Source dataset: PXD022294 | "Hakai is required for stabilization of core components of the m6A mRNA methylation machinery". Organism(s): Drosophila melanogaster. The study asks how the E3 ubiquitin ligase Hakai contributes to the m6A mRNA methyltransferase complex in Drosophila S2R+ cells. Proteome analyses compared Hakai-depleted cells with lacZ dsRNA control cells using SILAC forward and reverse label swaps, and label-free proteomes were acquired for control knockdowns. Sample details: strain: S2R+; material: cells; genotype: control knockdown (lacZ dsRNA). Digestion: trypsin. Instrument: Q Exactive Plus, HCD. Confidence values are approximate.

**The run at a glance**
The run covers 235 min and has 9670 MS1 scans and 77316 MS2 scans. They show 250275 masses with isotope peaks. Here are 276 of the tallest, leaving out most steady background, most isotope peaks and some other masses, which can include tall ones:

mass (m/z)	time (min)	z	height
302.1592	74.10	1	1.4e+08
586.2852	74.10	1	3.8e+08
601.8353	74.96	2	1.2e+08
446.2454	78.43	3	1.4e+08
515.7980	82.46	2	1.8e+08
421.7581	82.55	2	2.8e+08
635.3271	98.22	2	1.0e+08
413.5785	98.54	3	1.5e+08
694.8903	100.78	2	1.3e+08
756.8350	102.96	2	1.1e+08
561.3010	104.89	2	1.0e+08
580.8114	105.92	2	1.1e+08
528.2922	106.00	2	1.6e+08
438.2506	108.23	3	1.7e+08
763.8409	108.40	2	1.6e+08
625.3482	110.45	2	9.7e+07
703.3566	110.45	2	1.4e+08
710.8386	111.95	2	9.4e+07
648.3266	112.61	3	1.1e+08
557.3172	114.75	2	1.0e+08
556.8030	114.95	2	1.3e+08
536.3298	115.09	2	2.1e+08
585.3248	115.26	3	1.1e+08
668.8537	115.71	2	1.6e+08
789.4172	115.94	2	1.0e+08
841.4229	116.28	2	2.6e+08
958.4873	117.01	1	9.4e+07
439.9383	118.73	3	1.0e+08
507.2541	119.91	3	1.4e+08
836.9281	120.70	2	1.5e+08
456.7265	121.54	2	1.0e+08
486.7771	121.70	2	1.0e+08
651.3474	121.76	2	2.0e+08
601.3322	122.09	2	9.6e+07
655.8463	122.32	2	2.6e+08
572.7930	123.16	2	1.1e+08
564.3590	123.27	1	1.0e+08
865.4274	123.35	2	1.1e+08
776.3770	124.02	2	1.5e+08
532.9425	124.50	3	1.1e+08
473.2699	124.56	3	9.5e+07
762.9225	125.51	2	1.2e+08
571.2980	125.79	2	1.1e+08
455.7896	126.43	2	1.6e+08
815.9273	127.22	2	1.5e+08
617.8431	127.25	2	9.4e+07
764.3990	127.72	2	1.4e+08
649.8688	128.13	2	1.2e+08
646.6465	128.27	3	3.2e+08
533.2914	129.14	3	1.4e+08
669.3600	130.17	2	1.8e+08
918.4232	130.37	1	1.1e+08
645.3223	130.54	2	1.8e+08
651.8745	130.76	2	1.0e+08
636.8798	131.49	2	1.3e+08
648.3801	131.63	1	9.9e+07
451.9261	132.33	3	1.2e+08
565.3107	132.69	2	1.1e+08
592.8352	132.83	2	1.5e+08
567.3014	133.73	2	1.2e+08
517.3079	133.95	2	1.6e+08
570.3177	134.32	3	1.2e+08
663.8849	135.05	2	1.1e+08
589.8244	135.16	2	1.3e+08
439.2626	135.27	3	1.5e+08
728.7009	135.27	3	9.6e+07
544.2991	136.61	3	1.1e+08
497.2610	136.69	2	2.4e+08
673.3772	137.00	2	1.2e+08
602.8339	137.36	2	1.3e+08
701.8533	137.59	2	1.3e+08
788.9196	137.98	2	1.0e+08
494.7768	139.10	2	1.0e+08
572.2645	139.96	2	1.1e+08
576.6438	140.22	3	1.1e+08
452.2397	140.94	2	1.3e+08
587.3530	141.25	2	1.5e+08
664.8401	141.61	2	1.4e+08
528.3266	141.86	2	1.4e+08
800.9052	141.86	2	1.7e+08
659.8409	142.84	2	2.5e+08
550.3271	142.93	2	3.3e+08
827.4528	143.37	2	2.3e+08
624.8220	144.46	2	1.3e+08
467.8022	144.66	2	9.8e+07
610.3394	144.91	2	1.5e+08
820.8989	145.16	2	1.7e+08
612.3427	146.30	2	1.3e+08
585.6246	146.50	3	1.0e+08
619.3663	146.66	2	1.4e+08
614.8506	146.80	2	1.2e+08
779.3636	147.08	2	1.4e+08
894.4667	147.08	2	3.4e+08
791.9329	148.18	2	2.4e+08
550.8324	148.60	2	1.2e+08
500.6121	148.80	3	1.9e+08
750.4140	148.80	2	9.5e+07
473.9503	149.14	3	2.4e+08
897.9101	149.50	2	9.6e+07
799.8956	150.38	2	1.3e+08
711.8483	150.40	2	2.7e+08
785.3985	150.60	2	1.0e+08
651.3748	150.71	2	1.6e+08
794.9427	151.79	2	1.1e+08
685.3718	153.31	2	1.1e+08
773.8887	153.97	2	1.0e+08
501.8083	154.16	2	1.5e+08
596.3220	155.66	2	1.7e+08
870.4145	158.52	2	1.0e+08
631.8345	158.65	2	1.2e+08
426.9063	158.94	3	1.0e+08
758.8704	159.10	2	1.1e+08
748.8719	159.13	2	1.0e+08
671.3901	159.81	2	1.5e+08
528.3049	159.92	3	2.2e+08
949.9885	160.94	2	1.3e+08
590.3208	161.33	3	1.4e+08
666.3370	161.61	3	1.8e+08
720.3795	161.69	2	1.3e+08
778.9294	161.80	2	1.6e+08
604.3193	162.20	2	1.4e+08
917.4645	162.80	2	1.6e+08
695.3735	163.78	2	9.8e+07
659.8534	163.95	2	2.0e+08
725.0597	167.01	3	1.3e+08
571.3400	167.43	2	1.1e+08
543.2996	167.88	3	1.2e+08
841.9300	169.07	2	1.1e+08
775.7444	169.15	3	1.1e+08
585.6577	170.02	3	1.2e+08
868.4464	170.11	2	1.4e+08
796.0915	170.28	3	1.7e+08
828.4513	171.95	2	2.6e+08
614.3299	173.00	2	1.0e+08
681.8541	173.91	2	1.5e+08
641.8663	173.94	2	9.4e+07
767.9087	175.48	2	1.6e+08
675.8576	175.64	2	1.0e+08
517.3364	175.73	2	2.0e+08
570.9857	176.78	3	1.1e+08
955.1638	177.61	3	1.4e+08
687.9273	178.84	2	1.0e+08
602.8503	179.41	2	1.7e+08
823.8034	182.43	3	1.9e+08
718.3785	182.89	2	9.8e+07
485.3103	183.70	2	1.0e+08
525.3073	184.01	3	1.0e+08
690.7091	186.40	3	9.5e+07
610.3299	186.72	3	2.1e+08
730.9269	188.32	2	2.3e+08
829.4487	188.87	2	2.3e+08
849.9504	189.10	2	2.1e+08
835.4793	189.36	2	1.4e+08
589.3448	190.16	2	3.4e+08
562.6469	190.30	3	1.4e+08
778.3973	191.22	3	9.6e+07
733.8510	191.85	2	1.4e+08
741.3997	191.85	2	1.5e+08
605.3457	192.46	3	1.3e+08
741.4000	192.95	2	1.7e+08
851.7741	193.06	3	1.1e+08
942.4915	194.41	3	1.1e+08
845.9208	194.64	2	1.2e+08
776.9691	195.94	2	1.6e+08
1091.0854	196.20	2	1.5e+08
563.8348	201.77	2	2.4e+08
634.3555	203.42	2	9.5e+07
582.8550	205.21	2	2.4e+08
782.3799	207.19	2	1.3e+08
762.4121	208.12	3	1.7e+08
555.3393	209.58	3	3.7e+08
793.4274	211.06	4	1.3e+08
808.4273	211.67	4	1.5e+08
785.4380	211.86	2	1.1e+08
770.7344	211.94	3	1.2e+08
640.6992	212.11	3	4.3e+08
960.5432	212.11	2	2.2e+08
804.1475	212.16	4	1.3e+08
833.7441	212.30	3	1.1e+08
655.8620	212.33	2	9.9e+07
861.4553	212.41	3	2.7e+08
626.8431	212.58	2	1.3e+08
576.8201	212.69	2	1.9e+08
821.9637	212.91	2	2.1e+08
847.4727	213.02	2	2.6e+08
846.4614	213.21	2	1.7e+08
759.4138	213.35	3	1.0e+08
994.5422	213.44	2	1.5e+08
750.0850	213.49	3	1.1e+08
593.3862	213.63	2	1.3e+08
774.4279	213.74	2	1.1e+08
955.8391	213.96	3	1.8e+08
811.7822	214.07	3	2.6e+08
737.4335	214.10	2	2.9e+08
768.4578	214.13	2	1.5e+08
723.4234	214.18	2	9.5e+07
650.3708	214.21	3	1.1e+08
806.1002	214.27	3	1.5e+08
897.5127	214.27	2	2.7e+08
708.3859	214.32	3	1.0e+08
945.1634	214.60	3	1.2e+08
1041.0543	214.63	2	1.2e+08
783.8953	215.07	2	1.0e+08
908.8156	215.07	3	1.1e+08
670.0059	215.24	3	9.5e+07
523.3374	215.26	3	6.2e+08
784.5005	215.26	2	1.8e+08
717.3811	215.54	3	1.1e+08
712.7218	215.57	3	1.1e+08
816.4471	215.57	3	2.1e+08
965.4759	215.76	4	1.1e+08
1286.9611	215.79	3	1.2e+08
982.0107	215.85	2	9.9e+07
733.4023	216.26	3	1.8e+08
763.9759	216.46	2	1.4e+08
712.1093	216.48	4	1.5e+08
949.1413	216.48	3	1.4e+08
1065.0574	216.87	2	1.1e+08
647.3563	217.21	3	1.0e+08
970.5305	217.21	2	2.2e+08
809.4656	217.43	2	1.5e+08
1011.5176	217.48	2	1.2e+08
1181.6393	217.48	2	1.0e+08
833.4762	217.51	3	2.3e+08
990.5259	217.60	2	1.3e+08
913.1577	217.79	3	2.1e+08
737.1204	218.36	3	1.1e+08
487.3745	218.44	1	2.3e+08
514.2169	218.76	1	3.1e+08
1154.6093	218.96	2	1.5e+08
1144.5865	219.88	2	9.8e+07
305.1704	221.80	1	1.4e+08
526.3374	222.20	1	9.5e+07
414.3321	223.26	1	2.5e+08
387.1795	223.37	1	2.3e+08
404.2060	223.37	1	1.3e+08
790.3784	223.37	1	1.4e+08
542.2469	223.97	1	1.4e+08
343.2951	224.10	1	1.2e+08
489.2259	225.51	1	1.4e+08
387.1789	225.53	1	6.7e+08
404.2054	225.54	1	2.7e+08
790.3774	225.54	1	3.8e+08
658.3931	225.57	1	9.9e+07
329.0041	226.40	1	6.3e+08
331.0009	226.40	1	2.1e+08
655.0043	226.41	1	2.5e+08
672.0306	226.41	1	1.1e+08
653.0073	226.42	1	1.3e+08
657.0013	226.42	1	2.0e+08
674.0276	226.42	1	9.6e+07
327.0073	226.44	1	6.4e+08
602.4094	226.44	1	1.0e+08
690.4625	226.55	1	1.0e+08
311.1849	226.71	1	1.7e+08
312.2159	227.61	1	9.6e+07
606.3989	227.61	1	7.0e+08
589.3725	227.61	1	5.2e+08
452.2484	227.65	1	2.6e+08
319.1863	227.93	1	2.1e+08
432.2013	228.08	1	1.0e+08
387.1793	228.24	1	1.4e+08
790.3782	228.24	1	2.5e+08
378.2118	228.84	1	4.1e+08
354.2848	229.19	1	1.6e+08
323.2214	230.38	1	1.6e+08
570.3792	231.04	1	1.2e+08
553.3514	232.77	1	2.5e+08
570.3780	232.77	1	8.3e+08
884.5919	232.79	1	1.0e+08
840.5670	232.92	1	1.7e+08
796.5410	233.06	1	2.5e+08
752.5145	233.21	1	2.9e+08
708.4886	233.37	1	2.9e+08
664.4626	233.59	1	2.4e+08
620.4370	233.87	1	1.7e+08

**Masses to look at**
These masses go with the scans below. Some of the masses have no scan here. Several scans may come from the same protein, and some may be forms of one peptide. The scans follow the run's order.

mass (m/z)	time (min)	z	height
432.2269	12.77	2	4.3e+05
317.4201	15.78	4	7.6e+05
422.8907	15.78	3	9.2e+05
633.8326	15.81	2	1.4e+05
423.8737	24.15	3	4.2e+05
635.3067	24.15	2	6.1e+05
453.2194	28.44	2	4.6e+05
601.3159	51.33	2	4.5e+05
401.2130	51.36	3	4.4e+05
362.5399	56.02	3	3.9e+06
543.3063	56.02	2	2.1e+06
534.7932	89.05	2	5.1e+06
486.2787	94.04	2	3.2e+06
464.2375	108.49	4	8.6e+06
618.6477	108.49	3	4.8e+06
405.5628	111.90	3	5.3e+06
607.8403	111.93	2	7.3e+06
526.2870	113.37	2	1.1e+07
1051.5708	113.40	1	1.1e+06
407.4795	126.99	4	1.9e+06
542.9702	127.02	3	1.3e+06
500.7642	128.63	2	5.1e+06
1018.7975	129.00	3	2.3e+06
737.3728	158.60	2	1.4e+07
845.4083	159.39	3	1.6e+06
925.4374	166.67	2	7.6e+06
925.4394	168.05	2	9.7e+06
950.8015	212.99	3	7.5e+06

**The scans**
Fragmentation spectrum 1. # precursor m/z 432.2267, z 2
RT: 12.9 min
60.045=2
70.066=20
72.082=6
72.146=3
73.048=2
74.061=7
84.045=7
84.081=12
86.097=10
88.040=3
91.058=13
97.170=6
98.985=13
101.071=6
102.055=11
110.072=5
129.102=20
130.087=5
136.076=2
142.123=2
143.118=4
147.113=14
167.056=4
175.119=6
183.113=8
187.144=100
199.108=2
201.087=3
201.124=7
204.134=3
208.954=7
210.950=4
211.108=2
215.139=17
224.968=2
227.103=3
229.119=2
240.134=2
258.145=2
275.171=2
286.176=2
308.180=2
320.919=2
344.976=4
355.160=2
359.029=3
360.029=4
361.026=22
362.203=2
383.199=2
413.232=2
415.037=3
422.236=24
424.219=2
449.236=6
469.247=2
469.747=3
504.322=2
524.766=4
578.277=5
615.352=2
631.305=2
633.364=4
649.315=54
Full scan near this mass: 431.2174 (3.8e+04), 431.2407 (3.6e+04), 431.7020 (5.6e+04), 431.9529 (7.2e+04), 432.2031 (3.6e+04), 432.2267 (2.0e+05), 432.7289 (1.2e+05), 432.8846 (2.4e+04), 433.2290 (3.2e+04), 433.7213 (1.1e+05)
Peak labels: immonium S (60.045), a1 (74.061), immonium E-H2O (84.045), immonium K-NH3 (84.081), immonium L/I (86.097), immonium Q (101.071), immonium E (102.055), y1-H2O (129.102), y1-NH3 (130.087), y1 (147.113), a2 (187.144), internal AE (201.087), b2 (215.139), y2-NH3 (258.145), y2 (275.171), b3 (286.176), y3 (362.203), y4 (449.236), y5 (578.277), y6-H2O (631.305), y6 (649.315)
Candidate: TIAESSQK
Confidence in the match: very high, 99%
Protein: Insulin-degrading enzyme (Ide, P22817)

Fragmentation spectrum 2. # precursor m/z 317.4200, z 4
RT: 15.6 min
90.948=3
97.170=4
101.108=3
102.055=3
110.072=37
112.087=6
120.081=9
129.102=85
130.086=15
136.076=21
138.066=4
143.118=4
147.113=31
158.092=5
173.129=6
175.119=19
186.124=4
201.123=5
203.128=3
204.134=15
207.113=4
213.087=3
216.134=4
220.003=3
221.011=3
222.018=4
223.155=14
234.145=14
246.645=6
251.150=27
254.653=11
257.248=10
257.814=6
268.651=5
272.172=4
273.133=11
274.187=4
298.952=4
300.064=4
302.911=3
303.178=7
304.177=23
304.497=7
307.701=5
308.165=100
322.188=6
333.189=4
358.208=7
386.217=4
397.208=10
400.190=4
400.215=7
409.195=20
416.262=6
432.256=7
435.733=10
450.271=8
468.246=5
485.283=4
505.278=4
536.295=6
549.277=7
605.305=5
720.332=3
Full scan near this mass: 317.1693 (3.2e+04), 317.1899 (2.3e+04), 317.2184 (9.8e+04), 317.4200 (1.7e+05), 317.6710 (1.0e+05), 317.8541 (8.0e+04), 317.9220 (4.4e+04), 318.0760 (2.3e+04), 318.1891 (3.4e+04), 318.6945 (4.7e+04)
Peak labels: immonium K (101.108), immonium H (110.072), y1-H2O (129.102), y1-NH3 (130.086), immonium Y (136.076), y1 (147.113), y2-H2O (216.134), a2 (223.155), y2 (234.145), b2 (251.150), y7 3+ (273.133), b3-H2O (304.177), b3 (322.188), y3 (397.208), y7-H2O 2+ (400.190), b7 2+ (400.215), y7 2+ (409.195), b8 2+ (435.733), y4 (468.246), y5 (605.305), y6 (720.332)
Candidate: HLAKPDHAYSK
Confidence in the match: very high, 99%
Protein: Insulin-degrading enzyme (Ide, P22817)

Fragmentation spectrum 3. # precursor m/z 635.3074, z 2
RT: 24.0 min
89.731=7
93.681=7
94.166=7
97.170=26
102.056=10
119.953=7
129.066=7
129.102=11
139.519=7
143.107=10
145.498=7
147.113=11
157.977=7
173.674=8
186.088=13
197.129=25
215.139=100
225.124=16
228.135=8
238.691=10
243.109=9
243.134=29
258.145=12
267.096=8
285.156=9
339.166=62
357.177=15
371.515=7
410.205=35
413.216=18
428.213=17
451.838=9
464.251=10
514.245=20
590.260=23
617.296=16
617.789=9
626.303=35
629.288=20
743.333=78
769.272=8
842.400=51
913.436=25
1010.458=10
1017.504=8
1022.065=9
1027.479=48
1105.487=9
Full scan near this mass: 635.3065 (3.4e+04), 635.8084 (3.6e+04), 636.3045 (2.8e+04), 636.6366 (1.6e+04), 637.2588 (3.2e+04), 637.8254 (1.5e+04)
Peak labels: a1 (102.056), y1-H2O (129.102), y1 (147.113), internal NA (186.088), a2 (215.139), b2-H2O (225.124), internal IN (228.135), b2 (243.134), y2-H2O (258.145), internal NAV (285.156), b3-H2O (339.166), b3 (357.177), b4-H2O (410.205), y3 (413.216), b4 (428.213), y9 2+ (514.245), p-H2O 2+ (626.303), y5 (629.288), y6 (743.333), y7 (842.400), y8 (913.436), y9-NH3 (1010.458), y9 (1027.479), b10-H2O (1105.487)
Candidate: EINAVNSEHEK
Confidence in the match: very high, 99%
Protein: Insulin-degrading enzyme (Ide, P22817)

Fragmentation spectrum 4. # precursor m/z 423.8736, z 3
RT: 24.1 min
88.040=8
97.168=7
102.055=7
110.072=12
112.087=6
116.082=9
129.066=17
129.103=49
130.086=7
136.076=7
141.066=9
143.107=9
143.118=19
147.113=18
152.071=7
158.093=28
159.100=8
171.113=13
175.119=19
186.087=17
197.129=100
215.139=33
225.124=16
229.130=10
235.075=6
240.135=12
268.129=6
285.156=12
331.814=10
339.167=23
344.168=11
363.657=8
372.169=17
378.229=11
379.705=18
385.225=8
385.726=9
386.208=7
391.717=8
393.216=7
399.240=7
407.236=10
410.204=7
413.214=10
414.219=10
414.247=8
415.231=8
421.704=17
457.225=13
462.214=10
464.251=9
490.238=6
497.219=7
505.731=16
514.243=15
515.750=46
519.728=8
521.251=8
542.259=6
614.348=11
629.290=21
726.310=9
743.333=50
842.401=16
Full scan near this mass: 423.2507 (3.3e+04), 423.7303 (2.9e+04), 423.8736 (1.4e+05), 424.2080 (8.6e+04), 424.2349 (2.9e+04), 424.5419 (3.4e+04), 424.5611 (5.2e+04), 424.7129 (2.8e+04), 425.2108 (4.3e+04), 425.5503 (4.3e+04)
Same neutral mass as scan 3, at another charge and at about the same time. Shared peaks include scan 3's y1, y3, y5, y6, y7 and y9 2+.
Peak labels: a1 (102.055), immonium H (110.072), y1-H2O (129.103), y1-NH3 (130.086), y1 (147.113), a2 (215.139), b2-H2O (225.124), internal NAV (285.156), b3-H2O (339.167), y6-NH3 2+ (363.657), y6 2+ (372.169), b4-H2O (410.204), y3 (413.214), y7 2+ (421.704), y8 2+ (457.225), y9-NH3 2+ (505.731), y9 2+ (514.243), y4 (542.259), y5 (629.290), y6-NH3 (726.310), y6 (743.333), y7 (842.401)
Candidate: EINAVNSEHEK
Confidence in the match: very high, 99%
Protein: Insulin-degrading enzyme (Ide, P22817)

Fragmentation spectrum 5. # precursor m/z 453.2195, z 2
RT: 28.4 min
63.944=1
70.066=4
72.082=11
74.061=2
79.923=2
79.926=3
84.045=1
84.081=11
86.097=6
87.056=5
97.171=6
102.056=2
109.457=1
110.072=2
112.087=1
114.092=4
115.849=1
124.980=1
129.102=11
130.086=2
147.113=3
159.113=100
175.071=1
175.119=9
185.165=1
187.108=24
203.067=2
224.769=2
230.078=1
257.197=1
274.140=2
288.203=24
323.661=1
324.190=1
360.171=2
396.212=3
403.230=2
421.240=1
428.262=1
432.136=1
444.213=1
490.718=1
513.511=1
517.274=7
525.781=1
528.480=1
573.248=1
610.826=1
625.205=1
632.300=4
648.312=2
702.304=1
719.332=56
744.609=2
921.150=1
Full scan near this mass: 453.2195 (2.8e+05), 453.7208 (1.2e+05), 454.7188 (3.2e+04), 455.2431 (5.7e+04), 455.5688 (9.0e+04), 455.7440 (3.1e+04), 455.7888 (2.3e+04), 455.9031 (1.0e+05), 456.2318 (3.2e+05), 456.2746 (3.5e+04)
Peak labels: immonium V (72.082), immonium L/I (86.097), immonium N (87.056), immonium R-NH3 (112.087), a2 (159.113), internal SD-CO (175.071), y1 (175.119), b2 (187.108), internal SD (203.067), internal DN (230.078), b3 (274.140), y2 (288.203), y6 2+ (360.171), y3 (403.230), internal SDND (432.136), p-H2O 2+ (444.213), y4 (517.274), y5 (632.300), y6-NH3 (702.304), y6 (719.332)
Candidate: SVSDNDIR
Confidence in the match: very high, 99%
Protein: Transitional endoplasmic reticulum ATPase TER94 (TER94, Q7KN62)

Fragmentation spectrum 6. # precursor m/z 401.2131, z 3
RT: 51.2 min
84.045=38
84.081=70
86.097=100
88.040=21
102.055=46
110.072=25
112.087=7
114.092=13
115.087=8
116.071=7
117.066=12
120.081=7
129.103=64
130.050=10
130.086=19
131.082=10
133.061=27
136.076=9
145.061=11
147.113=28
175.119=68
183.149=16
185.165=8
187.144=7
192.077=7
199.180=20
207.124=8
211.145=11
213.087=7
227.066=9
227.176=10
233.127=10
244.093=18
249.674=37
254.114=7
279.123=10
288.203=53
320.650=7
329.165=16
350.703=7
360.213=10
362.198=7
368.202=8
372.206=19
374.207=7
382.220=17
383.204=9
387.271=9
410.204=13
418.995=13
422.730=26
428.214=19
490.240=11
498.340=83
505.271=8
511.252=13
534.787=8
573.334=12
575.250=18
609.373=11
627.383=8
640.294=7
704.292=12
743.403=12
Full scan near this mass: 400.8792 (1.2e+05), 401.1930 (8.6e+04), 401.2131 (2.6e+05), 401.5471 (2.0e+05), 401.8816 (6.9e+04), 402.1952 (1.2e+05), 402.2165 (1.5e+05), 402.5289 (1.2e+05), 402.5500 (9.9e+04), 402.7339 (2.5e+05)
Peak labels: immonium E-H2O (84.045), immonium K-NH3 (84.081), immonium L/I (86.097), immonium D (88.040), immonium E (102.055), immonium R-NH3 (112.087), y1 (175.119), y4 2+ (249.674), b5-H2O 2+ (279.123), y2 (288.203), b4-H2O (410.204), b4 (428.214), y4 (498.340), b5-CH4SO (511.252), b5 (575.250), y5-H2O (609.373), y5 (627.383), b6-CH4SO (640.294), b6 (704.292)
Candidate: KPDSM(ox)EPILR
Confidence in the match: very high, 99%
Protein: Insulin-degrading enzyme (Ide, P22817)

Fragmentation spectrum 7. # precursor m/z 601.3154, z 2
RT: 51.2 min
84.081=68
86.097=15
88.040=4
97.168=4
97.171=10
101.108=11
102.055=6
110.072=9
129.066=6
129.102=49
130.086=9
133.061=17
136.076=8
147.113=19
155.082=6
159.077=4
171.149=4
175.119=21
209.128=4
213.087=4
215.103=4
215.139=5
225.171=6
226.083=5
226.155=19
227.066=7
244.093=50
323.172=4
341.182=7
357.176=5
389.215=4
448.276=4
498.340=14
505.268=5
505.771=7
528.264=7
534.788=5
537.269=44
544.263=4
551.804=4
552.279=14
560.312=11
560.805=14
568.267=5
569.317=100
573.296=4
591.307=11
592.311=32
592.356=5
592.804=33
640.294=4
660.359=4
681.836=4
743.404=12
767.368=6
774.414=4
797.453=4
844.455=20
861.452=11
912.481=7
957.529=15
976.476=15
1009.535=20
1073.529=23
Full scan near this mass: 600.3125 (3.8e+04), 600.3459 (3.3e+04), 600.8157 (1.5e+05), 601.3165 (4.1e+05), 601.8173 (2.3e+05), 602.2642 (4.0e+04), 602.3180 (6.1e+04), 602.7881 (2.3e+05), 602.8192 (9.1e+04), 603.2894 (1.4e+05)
Peak labels: immonium K-NH3 (84.081), immonium L/I (86.097), immonium D (88.040), a1 (101.108), immonium E (102.055), y1 (175.119), b2-NH3 (209.128), b2 (226.155), b3-H2O (323.172), b3 (341.182), y4 (498.340), y9-CH4SO 2+ (505.268), y9-H2O 2+ (528.264), y9 2+ (537.269), p-CH4SO 2+ (569.317), p-H2O 2+ (592.311), p-NH3 2+ (592.804), b6-CH4SO (640.294), y6 (774.414), y7-CH4SO (797.453), y7 (861.452), y8-CH4SO (912.481), y8 (976.476), y9-CH4SO (1009.535), y9 (1073.529)
Candidate: KPDSM(ox)EPILR
Confidence in the match: very high, 99%
Protein: Insulin-degrading enzyme (Ide, P22817)

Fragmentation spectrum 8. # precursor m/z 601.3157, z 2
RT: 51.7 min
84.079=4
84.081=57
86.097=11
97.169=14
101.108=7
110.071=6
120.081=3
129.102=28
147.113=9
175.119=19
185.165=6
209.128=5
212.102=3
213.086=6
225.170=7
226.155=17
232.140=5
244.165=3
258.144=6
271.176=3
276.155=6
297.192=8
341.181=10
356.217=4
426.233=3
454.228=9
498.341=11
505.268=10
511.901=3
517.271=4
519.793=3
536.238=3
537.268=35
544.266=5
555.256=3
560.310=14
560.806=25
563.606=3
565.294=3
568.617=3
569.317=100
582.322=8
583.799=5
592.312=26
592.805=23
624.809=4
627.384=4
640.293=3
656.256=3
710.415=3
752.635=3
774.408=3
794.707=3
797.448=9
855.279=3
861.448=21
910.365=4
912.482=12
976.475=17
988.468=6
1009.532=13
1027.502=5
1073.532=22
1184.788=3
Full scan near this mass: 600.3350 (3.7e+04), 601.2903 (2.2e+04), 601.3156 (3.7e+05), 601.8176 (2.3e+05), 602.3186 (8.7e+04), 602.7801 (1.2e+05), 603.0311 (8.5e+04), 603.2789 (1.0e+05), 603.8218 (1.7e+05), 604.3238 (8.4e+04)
The same precursor as scan 7 and at about the same time. Recurring here: scan 7's b3, y1, y4, y6, y7, y8, y9 and y9 2+.
Peak labels: immonium K-NH3 (84.081), immonium L/I (86.097), a1 (101.108), y1 (175.119), b2-NH3 (209.128), b2 (226.155), y2-NH3 (271.176), b3 (341.181), y4 (498.341), y9-CH4SO 2+ (505.268), y9 2+ (537.268), p-CH4SO 2+ (569.317), p-H2O 2+ (592.312), p-NH3 2+ (592.805), y5 (627.384), b6-CH4SO (640.293), y6-CH4SO (710.415), y6 (774.408), y7-CH4SO (797.448), y7 (861.448), y8-CH4SO (912.482), y8 (976.475), y9-CH4SO (1009.532), b9 (1027.502), y9 (1073.532)
Candidate: KPDSM(ox)EPILR
Confidence in the match: very high, 99%
Protein: Insulin-degrading enzyme (Ide, P22817)

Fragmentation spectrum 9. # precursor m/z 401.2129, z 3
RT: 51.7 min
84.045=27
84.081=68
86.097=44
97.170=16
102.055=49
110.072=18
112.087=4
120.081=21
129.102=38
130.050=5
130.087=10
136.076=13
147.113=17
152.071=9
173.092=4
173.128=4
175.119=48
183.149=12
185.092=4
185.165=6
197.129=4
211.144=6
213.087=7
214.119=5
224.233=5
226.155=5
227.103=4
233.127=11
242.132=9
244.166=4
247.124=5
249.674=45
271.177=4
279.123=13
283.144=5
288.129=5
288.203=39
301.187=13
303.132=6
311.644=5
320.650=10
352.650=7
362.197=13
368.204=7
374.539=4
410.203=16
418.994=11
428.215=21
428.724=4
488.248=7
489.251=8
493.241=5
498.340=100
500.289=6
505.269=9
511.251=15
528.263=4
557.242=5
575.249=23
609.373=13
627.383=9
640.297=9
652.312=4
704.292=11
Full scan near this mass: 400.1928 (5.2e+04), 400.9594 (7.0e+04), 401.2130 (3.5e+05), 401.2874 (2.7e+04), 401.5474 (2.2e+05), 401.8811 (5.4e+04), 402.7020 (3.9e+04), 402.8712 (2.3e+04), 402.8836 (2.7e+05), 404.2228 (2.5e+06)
Same neutral mass as scan 8, at another charge and at about the same time. Recurring here: scan 8's b2, y1, y4 and y5.
Peak labels: immonium E-H2O (84.045), immonium K-NH3 (84.081), immonium L/I (86.097), immonium E (102.055), immonium R-NH3 (112.087), y1 (175.119), internal PI-CO (183.149), internal PD-CO (185.092), internal PI (211.144), internal PD (213.087), b2 (226.155), internal EP (227.103), y4 2+ (249.674), y2-NH3 (271.177), b5-H2O 2+ (279.123), b5 2+ (288.129), y2 (288.203), b6 2+ (352.650), b4-H2O (410.203), b4 (428.215), y4 (498.340), b5-CH4SO (511.251), y9-H2O 2+ (528.263), b5-H2O (557.242), b5 (575.249), y5-H2O (609.373), y5 (627.383), b6-CH4SO (640.297), b6 (704.292)
Candidate: KPDSM(ox)EPILR
Confidence in the match: very high, 99%
Protein: Insulin-degrading enzyme (Ide, P22817)

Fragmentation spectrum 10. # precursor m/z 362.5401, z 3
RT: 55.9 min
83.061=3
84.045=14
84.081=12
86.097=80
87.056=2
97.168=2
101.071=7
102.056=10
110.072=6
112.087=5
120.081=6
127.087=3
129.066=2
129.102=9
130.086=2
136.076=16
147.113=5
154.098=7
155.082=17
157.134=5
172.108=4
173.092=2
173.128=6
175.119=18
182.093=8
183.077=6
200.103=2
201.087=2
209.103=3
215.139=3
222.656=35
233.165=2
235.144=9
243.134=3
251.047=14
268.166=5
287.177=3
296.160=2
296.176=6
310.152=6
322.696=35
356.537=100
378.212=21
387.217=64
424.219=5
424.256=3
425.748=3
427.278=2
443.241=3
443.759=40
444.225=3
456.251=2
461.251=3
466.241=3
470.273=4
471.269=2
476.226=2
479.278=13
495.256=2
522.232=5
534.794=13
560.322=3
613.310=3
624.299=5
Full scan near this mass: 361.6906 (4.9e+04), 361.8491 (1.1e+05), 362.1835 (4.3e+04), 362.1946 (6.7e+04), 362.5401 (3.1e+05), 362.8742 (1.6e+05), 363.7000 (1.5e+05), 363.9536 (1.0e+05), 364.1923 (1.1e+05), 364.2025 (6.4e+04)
Peak labels: immonium E-H2O (84.045), immonium L/I (86.097), a1 (101.071), immonium E (102.056), immonium R-NH3 (112.087), a2 (172.108), internal EA-CO (173.092), y1 (175.119), b2-H2O (182.093), b2-NH3 (183.077), b2 (200.103), internal EA (201.087), internal IE-CO (215.139), y3 2+ (222.656), internal IE (243.134), y4 2+ (287.177), b3-NH3 (296.160), y7 3+ (296.176), y5 2+ (322.696), p-H2O 3+ (356.537), y6-H2O 2+ (378.212), y6 2+ (387.217), b4-H2O (424.219), y3-NH3 (427.278), y7 2+ (443.759), b8 2+ (456.251), y8-H2O 2+ (470.273), y8 2+ (479.278), b5-H2O (495.256), b6-H2O (624.299)
Candidate: QAIEAEIRR
Confidence in the match: very high, 99%
Protein: Transitional endoplasmic reticulum ATPase TER94 (TER94, Q7KN62)

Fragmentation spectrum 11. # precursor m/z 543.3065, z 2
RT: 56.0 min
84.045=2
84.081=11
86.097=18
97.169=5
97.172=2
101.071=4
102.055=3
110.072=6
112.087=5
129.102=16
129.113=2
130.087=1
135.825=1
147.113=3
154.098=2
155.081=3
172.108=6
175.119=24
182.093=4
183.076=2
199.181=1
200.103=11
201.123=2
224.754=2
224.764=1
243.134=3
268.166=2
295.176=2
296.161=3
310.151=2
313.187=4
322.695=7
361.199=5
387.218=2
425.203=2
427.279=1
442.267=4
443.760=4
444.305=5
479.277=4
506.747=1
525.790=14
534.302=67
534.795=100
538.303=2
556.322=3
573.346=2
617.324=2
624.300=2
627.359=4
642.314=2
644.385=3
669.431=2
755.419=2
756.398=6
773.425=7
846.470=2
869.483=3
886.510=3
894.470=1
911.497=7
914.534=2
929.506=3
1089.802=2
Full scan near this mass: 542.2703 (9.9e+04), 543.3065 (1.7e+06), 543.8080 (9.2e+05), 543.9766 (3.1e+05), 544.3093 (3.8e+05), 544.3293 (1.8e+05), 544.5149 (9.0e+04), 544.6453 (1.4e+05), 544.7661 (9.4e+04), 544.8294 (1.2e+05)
Same neutral mass as scan 10, in a different charge state and at about the same time. The peaks in common include that scan's b2, y1, y5 2+, y6 2+, y7 2+ and y8 2+.
Peak labels: immonium E-H2O (84.045), immonium L/I (86.097), a1 (101.071), immonium E (102.055), immonium R-NH3 (112.087), immonium R (129.113), a2 (172.108), y1 (175.119), b2-H2O (182.093), b2-NH3 (183.076), b2 (200.103), internal IE (243.134), b3-H2O (295.176), b3-NH3 (296.161), b3 (313.187), y5 2+ (322.695), y6 2+ (387.218), b4-NH3 (425.203), y3-NH3 (427.279), y7 2+ (443.760), y3 (444.305), y8 2+ (479.277), p-H2O 2+ (534.302), p-NH3 2+ (534.795), y4-NH3 (556.322), y4 (573.346), b6-H2O (624.300), y5-NH3 (627.359), b6 (642.314), y5 (644.385), y6-H2O (755.419), y6-NH3 (756.398), y6 (773.425), y7-NH3 (869.483), y7 (886.510), b8-NH3 (894.470), b8 (911.497)
Candidate: QAIEAEIRR
Confidence in the match: very high, 99%
Protein: Transitional endoplasmic reticulum ATPase TER94 (TER94, Q7KN62)
Further peaks fit a co-eluting peptide: KSLSSNVGSTVKPPTK/3 at m/z 543.98, with y1 (147.113), y4 (442.267), b6 (617.324), y6 (669.431), y9 (914.534)

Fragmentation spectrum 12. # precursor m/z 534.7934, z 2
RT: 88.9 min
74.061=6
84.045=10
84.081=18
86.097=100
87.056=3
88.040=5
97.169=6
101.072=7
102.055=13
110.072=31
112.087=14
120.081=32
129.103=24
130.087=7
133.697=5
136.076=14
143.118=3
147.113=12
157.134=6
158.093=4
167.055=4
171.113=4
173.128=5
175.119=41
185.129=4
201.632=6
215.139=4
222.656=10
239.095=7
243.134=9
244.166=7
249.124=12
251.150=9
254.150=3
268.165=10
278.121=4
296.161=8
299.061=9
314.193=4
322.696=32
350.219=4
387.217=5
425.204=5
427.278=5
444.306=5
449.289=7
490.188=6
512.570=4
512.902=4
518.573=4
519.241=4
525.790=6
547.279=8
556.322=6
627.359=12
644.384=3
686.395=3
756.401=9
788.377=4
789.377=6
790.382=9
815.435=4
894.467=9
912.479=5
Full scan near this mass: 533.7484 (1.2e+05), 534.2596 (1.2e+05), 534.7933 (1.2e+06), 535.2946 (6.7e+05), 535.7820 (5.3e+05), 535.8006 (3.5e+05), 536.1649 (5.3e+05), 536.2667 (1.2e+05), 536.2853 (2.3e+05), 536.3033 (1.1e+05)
Relative to scan 11, this peptide measures about 17.03 Da lighter. Shared peaks include that scan's y1, y3, y5, y5 2+ and y6 2+. Shifted by that mass: that scan's b3 to 296.161, b8 to 894.467.
Peak labels: a1 (84.045), immonium L/I (86.097), immonium Q (101.072), immonium E (102.055), immonium R-NH3 (112.087), internal AI-CO (157.134), y1-NH3 (158.093), y1 (175.119), internal AI (185.129), internal IE-CO (215.139), internal IE (243.134), a3 (268.165), b3 (296.161), y2-NH3 (314.193), y5 2+ (322.696), y6 2+ (387.217), b4 (425.204), y3-NH3 (427.278), y3 (444.306), p-H2O 2+ (525.790), y4-NH3 (556.322), y5-NH3 (627.359), y5 (644.384), y6-NH3 (756.401), b8 (894.467)
Candidate: (pyro)-QAIEAEIRR
Confidence in the match: very high, 98%
Protein: Transitional endoplasmic reticulum ATPase TER94 (TER94, Q7KN62)

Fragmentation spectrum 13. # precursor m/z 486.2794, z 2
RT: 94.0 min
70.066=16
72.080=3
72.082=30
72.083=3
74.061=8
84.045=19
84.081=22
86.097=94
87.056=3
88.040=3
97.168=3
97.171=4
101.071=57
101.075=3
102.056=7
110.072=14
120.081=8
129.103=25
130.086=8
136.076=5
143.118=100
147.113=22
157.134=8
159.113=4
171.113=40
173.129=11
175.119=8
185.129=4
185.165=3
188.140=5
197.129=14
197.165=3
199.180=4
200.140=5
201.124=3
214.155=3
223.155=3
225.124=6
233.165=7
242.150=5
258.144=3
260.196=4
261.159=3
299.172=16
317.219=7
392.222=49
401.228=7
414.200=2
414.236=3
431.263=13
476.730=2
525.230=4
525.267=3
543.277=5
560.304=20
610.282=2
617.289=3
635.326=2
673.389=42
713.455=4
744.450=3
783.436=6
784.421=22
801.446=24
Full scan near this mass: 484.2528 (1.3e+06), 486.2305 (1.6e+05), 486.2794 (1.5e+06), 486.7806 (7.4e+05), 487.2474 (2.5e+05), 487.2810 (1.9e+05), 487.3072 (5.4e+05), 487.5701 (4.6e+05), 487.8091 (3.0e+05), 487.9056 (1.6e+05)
Peak labels: immonium E-H2O (84.045), immonium K-NH3 (84.081), immonium L/I (86.097), immonium N (87.056), immonium Q (101.071), immonium E (102.056), y1-H2O (129.103), y1-NH3 (130.086), a2 (143.118), y1 (147.113), b2 (171.113), internal LQ-CO (214.155), internal LQ (242.150), y2 (260.196), b3 (299.172), y3 (317.219), y7-H2O 2+ (392.222), y7 2+ (401.228), internal LENG (414.200), y4-NH3 (414.236), y4 (431.263), y5-NH3 (543.277), y5 (560.304), y6 (673.389), y7-H2O (783.436), y7-NH3 (784.421), y7 (801.446)
Candidate: GLQLENGLK
Confidence in the match: very high, 99%
Protein: Insulin-degrading enzyme (Ide, P22817)

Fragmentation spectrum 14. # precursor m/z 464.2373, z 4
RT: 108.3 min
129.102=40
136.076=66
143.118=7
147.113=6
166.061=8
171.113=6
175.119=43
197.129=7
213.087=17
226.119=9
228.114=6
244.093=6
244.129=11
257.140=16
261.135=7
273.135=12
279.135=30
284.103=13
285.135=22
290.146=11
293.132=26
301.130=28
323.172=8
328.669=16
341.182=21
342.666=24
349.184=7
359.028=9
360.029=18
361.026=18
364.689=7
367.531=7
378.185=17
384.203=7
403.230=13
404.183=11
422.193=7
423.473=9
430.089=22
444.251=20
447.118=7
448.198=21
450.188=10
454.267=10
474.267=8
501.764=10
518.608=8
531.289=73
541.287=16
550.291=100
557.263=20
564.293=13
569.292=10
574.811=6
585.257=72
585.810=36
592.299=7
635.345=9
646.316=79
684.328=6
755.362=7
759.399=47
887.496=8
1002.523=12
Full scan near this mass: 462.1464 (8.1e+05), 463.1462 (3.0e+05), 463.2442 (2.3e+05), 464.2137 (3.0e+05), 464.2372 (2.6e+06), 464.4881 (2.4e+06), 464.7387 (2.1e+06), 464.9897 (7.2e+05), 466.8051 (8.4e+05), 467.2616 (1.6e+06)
Peak labels: immonium Y (136.076), internal VA-CO (143.118), internal VA (171.113), y1 (175.119), internal PD (213.087), internal DGA (244.093), internal DK (244.129), y5-H2O 2+ (257.140), a2 (273.135), internal HF (285.135), y2 (290.146), b4 2+ (293.132), b2 (301.130), internal PDK (341.182), b5 2+ (342.666), b6 2+ (378.185), internal FHV (384.203), y3 (403.230), internal HFH (422.193), y15 4+ (423.473), y8 2+ (444.251), b3 (448.198), internal PDKL (454.267), y4 (474.267), y9 2+ (501.764), y14 3+ (518.608), y5 (531.289), y10-H2O 2+ (541.287), y10 2+ (550.291), a4 (557.263), y15 3+ (564.293), internal PDKLD (569.292), b4 (585.257), y11 2+ (585.810), y12 2+ (635.345), y6 (646.316), b5 (684.328), b6 (755.362), y7 (759.399), y8 (887.496), y9 (1002.523)
Candidate: YHFHVAPDKLDGALDR
Confidence in the match: very high, 99%
Protein: Insulin-degrading enzyme (Ide, P22817)

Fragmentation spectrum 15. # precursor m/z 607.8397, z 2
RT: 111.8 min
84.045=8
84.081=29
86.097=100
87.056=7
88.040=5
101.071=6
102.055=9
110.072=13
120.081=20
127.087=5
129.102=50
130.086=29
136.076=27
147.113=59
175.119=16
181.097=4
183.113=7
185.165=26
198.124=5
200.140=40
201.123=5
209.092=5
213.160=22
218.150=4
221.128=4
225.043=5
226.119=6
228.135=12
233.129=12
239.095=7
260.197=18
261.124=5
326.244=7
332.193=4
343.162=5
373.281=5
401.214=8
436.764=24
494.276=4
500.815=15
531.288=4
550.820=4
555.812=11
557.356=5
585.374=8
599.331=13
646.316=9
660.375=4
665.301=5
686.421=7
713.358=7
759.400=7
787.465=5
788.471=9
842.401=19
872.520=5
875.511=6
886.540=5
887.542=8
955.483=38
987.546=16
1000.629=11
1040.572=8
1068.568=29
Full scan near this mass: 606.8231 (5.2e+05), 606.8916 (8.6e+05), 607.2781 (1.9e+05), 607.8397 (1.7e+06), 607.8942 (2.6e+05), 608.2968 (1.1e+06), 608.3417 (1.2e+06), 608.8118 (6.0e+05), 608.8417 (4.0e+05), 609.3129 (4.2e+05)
Peak labels: immonium E-H2O (84.045), immonium K-NH3 (84.081), immonium L/I (86.097), a1 (87.056), immonium D (88.040), immonium E (102.055), y1-H2O (129.102), y1-NH3 (130.086), y1 (147.113), a2 (200.140), b2 (228.135), y2 (260.197), b3 (343.162), y3 (373.281), y7 2+ (436.764), y8 2+ (494.276), y9 2+ (550.820), p-NH3 2+ (599.331), b6 (713.358), b7 (842.401), y7 (872.520), b8 (955.483), y8 (987.546), a9 (1040.572), b9 (1068.568)
Candidate: NIDVRDELLK
Confidence in the match: very high, 99%
Protein: Insulin-degrading enzyme (Ide, P22817)

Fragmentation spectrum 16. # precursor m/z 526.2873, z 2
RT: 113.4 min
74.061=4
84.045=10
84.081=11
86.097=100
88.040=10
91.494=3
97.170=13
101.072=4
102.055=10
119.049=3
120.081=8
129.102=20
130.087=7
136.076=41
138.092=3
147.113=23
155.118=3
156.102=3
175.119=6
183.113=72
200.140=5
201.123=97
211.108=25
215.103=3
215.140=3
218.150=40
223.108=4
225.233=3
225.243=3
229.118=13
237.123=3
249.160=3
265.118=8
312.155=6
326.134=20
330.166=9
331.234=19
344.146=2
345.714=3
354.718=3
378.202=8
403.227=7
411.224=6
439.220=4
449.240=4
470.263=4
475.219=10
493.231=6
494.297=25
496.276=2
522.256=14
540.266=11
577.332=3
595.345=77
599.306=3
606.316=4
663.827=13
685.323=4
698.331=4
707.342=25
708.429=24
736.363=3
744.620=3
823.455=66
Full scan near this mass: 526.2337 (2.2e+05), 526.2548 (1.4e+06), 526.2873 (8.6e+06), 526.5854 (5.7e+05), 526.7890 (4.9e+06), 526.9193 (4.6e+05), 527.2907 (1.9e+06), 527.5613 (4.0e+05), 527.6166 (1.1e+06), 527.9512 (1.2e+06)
Peak labels: immonium T (74.061), immonium E-H2O (84.045), immonium K-NH3 (84.081), immonium L/I (86.097), immonium D (88.040), a1 (102.055), y1-H2O (129.102), y1-NH3 (130.087), immonium Y (136.076), y1 (147.113), y2-H2O (200.140), a2 (201.123), b2-H2O (211.108), internal VD (215.103), internal LT (215.140), y2 (218.150), b2 (229.118), internal TY-CO (237.123), internal TY (265.118), internal DLT-H2O (312.155), b3-H2O (326.134), internal DLT (330.166), y3 (331.234), b3 (344.146), y6-H2O 2+ (345.714), y6 2+ (354.718), internal LTY (378.202), y7-H2O 2+ (403.227), b4-H2O (439.220), internal TYIA (449.240), internal DLTY (493.231), y4 (494.297), b5-H2O (540.266), y5-H2O (577.332), y5 (595.345), y6 (708.429), y7 (823.455)
Candidate: EVDLTYIAK
Confidence in the match: very high, 99%
Protein: Transitional endoplasmic reticulum ATPase TER94 (TER94, Q7KN62)

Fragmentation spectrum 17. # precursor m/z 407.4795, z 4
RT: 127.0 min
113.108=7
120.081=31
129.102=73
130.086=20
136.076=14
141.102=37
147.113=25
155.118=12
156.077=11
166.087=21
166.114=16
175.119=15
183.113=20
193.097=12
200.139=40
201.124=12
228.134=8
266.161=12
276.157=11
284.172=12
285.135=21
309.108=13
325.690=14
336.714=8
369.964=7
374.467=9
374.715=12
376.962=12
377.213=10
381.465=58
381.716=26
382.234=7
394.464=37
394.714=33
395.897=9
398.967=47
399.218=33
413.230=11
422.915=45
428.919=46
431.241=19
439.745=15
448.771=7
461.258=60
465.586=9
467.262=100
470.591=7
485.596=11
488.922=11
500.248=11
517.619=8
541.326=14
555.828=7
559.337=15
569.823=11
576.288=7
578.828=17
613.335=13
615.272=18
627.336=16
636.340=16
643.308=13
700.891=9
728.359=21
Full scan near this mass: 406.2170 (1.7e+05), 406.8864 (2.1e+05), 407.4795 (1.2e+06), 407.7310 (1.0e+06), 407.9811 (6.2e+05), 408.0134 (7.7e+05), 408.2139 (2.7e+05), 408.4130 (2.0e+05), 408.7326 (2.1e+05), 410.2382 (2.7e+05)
Peak labels: immonium F (120.081), y1-H2O (129.102), y1-NH3 (130.086), y1 (147.113), a2 (200.139), b2 (228.134), y2-H2O (266.161), y2 (284.172), y5 2+ (336.714), y9 3+ (395.897), y3-H2O (413.230), y10 3+ (428.919), y3 (431.241), y7-H2O 2+ (448.771), y11 3+ (467.262), internal VRDE (500.248), y4-H2O (541.326), y4 (559.337)
Candidate: NIDVRDELLKFHK
Confidence in the match: very high, 99%
Protein: Insulin-degrading enzyme (Ide, P22817)

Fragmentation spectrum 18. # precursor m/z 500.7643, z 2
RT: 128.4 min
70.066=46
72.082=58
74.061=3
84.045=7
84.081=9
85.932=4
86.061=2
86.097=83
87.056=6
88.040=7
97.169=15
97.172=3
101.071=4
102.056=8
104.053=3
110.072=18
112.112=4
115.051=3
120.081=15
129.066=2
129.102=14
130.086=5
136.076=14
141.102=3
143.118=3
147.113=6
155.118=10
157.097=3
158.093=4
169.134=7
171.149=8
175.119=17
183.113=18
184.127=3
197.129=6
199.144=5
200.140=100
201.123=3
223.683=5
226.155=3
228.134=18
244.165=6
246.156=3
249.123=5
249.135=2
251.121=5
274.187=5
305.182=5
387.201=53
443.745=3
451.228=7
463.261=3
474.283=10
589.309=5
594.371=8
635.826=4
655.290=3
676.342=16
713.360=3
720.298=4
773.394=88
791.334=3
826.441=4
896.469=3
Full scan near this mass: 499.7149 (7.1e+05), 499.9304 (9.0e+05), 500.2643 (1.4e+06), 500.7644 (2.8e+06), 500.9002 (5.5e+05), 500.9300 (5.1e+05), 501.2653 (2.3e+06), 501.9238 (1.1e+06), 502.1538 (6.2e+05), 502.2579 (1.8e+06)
Peak labels: immonium P (70.066), immonium L/I (86.097), a1 (87.056), immonium D (88.040), y1-NH3 (158.093), y1 (175.119), a2 (200.140), b2 (228.134), y6 2+ (387.201), y7 2+ (443.745), y3 (474.283), y4 (589.309), y5 (676.342), y6 (773.394)
Candidate: NLPSDLWR
Confidence in the match: very high, 99%
Protein: Insulin-degrading enzyme (Ide, P22817)

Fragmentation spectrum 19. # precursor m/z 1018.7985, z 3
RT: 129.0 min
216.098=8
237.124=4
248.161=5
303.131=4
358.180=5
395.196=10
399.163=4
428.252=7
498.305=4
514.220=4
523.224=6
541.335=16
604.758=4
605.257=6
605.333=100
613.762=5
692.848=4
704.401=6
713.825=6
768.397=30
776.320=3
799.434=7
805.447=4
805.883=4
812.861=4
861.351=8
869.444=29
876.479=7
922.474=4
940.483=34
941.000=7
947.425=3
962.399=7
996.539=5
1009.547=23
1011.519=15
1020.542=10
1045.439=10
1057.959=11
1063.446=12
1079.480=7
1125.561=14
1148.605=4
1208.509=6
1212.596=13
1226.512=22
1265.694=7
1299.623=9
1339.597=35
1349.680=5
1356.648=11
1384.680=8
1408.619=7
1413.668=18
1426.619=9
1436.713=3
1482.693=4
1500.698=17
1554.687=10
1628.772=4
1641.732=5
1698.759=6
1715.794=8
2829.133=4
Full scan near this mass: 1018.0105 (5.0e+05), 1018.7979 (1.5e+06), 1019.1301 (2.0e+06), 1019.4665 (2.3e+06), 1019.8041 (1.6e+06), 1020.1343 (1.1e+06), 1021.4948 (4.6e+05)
Peak labels: internal SQ (216.098), y2 (248.161), internal SQS (303.131), internal PLM(ox) (358.180), y3 (395.196), b9-H2O 2+ (523.224), y5-CH4SO (541.335), b10-H2O 2+ (604.758), y5 (605.333), b10 2+ (613.762), y6-CH4SO (704.401), b12 2+ (713.825), y6 (768.397), y7-CH4SO (805.447), y16-H2O 2+ (805.883), b7 (861.351), y7 (869.444), y8-CH4SO (876.479), y8-H2O (922.474), y8 (940.483), b8 (962.399), y9 (1011.519), b9-H2O (1045.439), b20 2+ (1057.959), b9 (1063.446), y10 (1125.561), b10-H2O (1208.509), y11 (1212.596), b10 (1226.512), y12 (1299.623), b11 (1339.597), y13 (1356.648), b12-H2O (1408.619), y14 (1413.668), b12 (1426.619), y15-H2O (1482.693), y15 (1500.698), b13 (1554.687), y16 (1628.772), b14 (1641.732), y17 (1715.794)
Candidate: YPHENGYTTYLSQSGGSSNAATYPLM(ox)TK
Confidence in the match: very high, 99%
Protein: Insulin-degrading enzyme (Ide, P22817)

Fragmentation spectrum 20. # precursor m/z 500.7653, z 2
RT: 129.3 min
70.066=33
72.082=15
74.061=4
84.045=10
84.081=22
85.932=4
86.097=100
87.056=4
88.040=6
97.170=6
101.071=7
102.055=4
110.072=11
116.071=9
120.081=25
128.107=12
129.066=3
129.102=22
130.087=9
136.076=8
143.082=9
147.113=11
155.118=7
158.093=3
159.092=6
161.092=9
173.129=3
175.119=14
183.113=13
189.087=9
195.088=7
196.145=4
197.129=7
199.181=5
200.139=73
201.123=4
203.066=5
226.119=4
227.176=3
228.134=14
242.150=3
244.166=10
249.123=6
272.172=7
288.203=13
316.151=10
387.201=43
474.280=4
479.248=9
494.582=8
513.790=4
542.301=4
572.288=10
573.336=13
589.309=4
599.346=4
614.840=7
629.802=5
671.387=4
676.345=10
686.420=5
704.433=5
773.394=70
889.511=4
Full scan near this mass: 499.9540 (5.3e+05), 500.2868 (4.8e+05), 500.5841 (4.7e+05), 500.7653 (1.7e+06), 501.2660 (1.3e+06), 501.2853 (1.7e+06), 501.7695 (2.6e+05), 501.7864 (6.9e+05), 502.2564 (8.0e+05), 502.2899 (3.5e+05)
Same precursor as scan 18. Shared peaks include that scan's b2, y1, y3, y4, y5, y6 and y6 2+.
Peak labels: immonium P (70.066), immonium L/I (86.097), a1 (87.056), immonium D (88.040), y1-NH3 (158.093), immonium W (159.092), y1 (175.119), a2 (200.139), internal SD (203.066), b2 (228.134), internal SDL (316.151), y6 2+ (387.201), y3 (474.280), y4-NH3 (572.288), y4 (589.309), y5 (676.345), y6 (773.394)
Candidate: NLPSDLWR
Confidence in the match: very high, 98%
Protein: Insulin-degrading enzyme (Ide, P22817)

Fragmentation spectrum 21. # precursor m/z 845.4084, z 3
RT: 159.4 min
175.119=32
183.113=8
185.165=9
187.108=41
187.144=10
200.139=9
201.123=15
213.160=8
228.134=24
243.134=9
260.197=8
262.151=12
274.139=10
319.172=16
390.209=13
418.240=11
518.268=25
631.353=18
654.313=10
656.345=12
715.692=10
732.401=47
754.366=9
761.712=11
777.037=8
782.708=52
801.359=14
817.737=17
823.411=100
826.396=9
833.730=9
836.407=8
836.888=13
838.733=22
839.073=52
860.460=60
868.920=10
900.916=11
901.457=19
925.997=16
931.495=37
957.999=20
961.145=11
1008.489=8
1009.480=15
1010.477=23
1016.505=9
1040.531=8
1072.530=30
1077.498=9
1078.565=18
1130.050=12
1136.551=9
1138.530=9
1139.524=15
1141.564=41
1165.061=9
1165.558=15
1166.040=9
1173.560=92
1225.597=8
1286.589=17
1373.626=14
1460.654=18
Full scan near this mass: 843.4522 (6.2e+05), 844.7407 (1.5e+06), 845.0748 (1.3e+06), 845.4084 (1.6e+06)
Peak labels: y1 (175.119), b2 (187.108), y2 (262.151), b3 (274.139), y3 (390.209), y4 (518.268), y5 (631.353), b11 2+ (654.313), y6 (732.401), y19 3+ (782.708), b13 2+ (801.359), y13 2+ (823.411), b14 2+ (836.888), p-H2O 3+ (838.733), p-NH3 3+ (839.073), y7 (860.460), b15 2+ (900.916), y14 2+ (901.457), y15-CH4SO 2+ (925.997), y8 (931.495), y15 2+ (957.999), y17-CH4SO 2+ (1040.531), y17 2+ (1072.530), y9 (1078.565), y18 2+ (1130.050), y19-CH4SO 2+ (1141.564), y19-NH3 2+ (1165.061), y19-NH3 2+ isotope (1165.558), y19 2+ (1173.560), y10 (1225.597)
Candidate: SVSDNDIRKYEM(ox)FAQTLQQSR picked at isotope +2
Confidence in the match: very high, 99%
Protein: Transitional endoplasmic reticulum ATPase TER94 (TER94, Q7KN62)

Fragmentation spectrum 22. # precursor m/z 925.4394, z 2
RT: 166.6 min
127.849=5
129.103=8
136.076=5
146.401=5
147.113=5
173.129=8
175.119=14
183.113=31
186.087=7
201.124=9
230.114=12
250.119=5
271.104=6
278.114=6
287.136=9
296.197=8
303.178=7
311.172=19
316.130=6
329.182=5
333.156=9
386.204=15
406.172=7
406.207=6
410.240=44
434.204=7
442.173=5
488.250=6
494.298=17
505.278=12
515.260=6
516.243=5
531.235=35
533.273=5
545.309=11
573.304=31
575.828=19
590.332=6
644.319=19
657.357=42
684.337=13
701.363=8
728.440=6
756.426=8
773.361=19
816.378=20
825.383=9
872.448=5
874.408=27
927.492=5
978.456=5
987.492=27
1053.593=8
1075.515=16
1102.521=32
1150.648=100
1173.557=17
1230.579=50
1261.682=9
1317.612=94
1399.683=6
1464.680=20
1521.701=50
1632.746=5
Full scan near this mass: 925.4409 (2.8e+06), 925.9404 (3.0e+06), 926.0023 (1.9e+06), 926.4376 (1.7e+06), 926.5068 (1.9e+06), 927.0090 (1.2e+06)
Peak labels: a2 (173.129), y1 (175.119), b2-H2O (183.113), internal QG (186.087), b2 (201.124), internal TQ (230.114), internal TQG (287.136), y2 (303.178), b3-H2O (311.172), b3 (329.182), internal QGF (333.156), b4 (386.204), internal TQGF (434.204), a5 (505.278), b5-H2O (515.260), b5-NH3 (516.243), y3 (531.235), b5 (533.273), y4 (644.319), y5 (773.361), y14-H2O 2+ (816.378), y14 2+ (825.383), y6 (874.408), y7 (987.492), y8 (1102.521), y9 (1173.557), y10 (1230.579), y11 (1317.612), y12 (1464.680), y13 (1521.701), y14-NH3 (1632.746)
Candidate: VTQGFSGADLTEIC(nem)QR
Confidence in the match: very high, 99%
Protein: Transitional endoplasmic reticulum ATPase TER94 (TER94, Q7KN62)

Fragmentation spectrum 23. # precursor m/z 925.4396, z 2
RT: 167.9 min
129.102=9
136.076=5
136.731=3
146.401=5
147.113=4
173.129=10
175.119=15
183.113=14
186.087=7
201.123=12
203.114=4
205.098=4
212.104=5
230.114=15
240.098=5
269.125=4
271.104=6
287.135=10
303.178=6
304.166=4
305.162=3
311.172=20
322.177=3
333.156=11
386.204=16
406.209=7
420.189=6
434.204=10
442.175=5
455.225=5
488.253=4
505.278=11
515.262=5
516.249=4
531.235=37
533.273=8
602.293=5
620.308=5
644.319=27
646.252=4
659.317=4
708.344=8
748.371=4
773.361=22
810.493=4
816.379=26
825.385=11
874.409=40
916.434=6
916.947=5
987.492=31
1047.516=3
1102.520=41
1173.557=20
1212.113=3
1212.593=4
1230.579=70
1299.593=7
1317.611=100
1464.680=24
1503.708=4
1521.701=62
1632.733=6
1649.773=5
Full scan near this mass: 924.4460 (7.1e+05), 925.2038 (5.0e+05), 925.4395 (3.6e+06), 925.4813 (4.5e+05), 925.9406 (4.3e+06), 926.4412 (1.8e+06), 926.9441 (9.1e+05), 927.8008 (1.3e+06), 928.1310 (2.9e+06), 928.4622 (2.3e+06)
The same precursor as scan 22. Recurring here: that scan's y7, y8, y9, y10, y11, y12, y13 and y14 2+.
Peak labels: a2 (173.129), y1 (175.119), b2-H2O (183.113), internal QG (186.087), b2 (201.123), internal GF (205.098), internal TQ-H2O (212.104), internal TQ (230.114), internal TQG-H2O (269.125), internal TQG (287.135), y2 (303.178), b3-H2O (311.172), internal QGF (333.156), b4 (386.204), internal QGFS (420.189), internal TQGF (434.204), a5 (505.278), b5-H2O (515.262), b5-NH3 (516.249), y3 (531.235), b5 (533.273), b6-H2O (602.293), b6 (620.308), y4 (644.319), y5 (773.361), y14-H2O 2+ (816.379), y14 2+ (825.385), y6 (874.409), p-H2O 2+ (916.434), y7 (987.492), y8 (1102.520), y9 (1173.557), y10 (1230.579), y11-H2O (1299.593), y11 (1317.611), y12 (1464.680), y13 (1521.701), y14-NH3 (1632.733), y14 (1649.773)
Candidate: VTQGFSGADLTEIC(nem)QR
Confidence in the match: very high, 99%
Protein: Transitional endoplasmic reticulum ATPase TER94 (TER94, Q7KN62)

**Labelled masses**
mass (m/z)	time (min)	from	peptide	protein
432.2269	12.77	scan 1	TIAESSQK	Ide
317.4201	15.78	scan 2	HLAKPDHAYSK	Ide
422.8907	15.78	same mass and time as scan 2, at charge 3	HLAKPDHAYSK	Ide
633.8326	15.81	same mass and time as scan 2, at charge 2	HLAKPDHAYSK	Ide
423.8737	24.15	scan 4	EINAVNSEHEK	Ide
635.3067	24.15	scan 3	EINAVNSEHEK	Ide
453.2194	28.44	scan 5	SVSDNDIR	TER94
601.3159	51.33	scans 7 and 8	KPDSM(ox)EPILR	Ide
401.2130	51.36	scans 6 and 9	KPDSM(ox)EPILR	Ide
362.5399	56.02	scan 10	QAIEAEIRR	TER94
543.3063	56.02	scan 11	QAIEAEIRR	TER94
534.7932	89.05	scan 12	(pyro)-QAIEAEIRR	TER94
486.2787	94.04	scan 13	GLQLENGLK	Ide
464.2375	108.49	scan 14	YHFHVAPDKLDGALDR	Ide
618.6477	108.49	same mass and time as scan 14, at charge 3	YHFHVAPDKLDGALDR	Ide
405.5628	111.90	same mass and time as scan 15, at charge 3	NIDVRDELLK	Ide
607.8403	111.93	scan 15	NIDVRDELLK	Ide
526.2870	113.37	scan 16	EVDLTYIAK	TER94
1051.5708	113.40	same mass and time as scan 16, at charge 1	EVDLTYIAK	TER94
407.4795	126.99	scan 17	NIDVRDELLKFHK	Ide
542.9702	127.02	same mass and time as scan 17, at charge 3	NIDVRDELLKFHK	Ide
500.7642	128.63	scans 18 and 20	NLPSDLWR	Ide
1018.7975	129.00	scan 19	YPHENGYTTYLSQSGGSSNAATYPLM(ox)TK	Ide
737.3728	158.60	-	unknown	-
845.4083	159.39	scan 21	SVSDNDIRKYEM(ox)FAQTLQQSR picked at isotope +2	TER94
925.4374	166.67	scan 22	VTQGFSGADLTEIC(nem)QR	TER94
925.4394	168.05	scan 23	VTQGFSGADLTEIC(nem)QR	TER94
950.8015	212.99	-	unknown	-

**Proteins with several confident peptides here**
- Scans 1, 2, 3, 4, 6, 7, 8, 9, 13, 14, 15, 17, 18, 19 and 20: 10 peptides of Insulin-degrading enzyme (Ide, P22817). These scans cover residues 2-9, 14-23, 39-47, 94-137, 155-173, 180-190 and 207-219 of its 990 residues.
- Scans 5, 10, 11, 12, 16, 21, 22 and 23: 5 peptides of Transitional endoplasmic reticulum ATPase TER94 (TER94, Q7KN62). These scans cover residues 666-690, 698-706 and 744-764 of its 801 residues.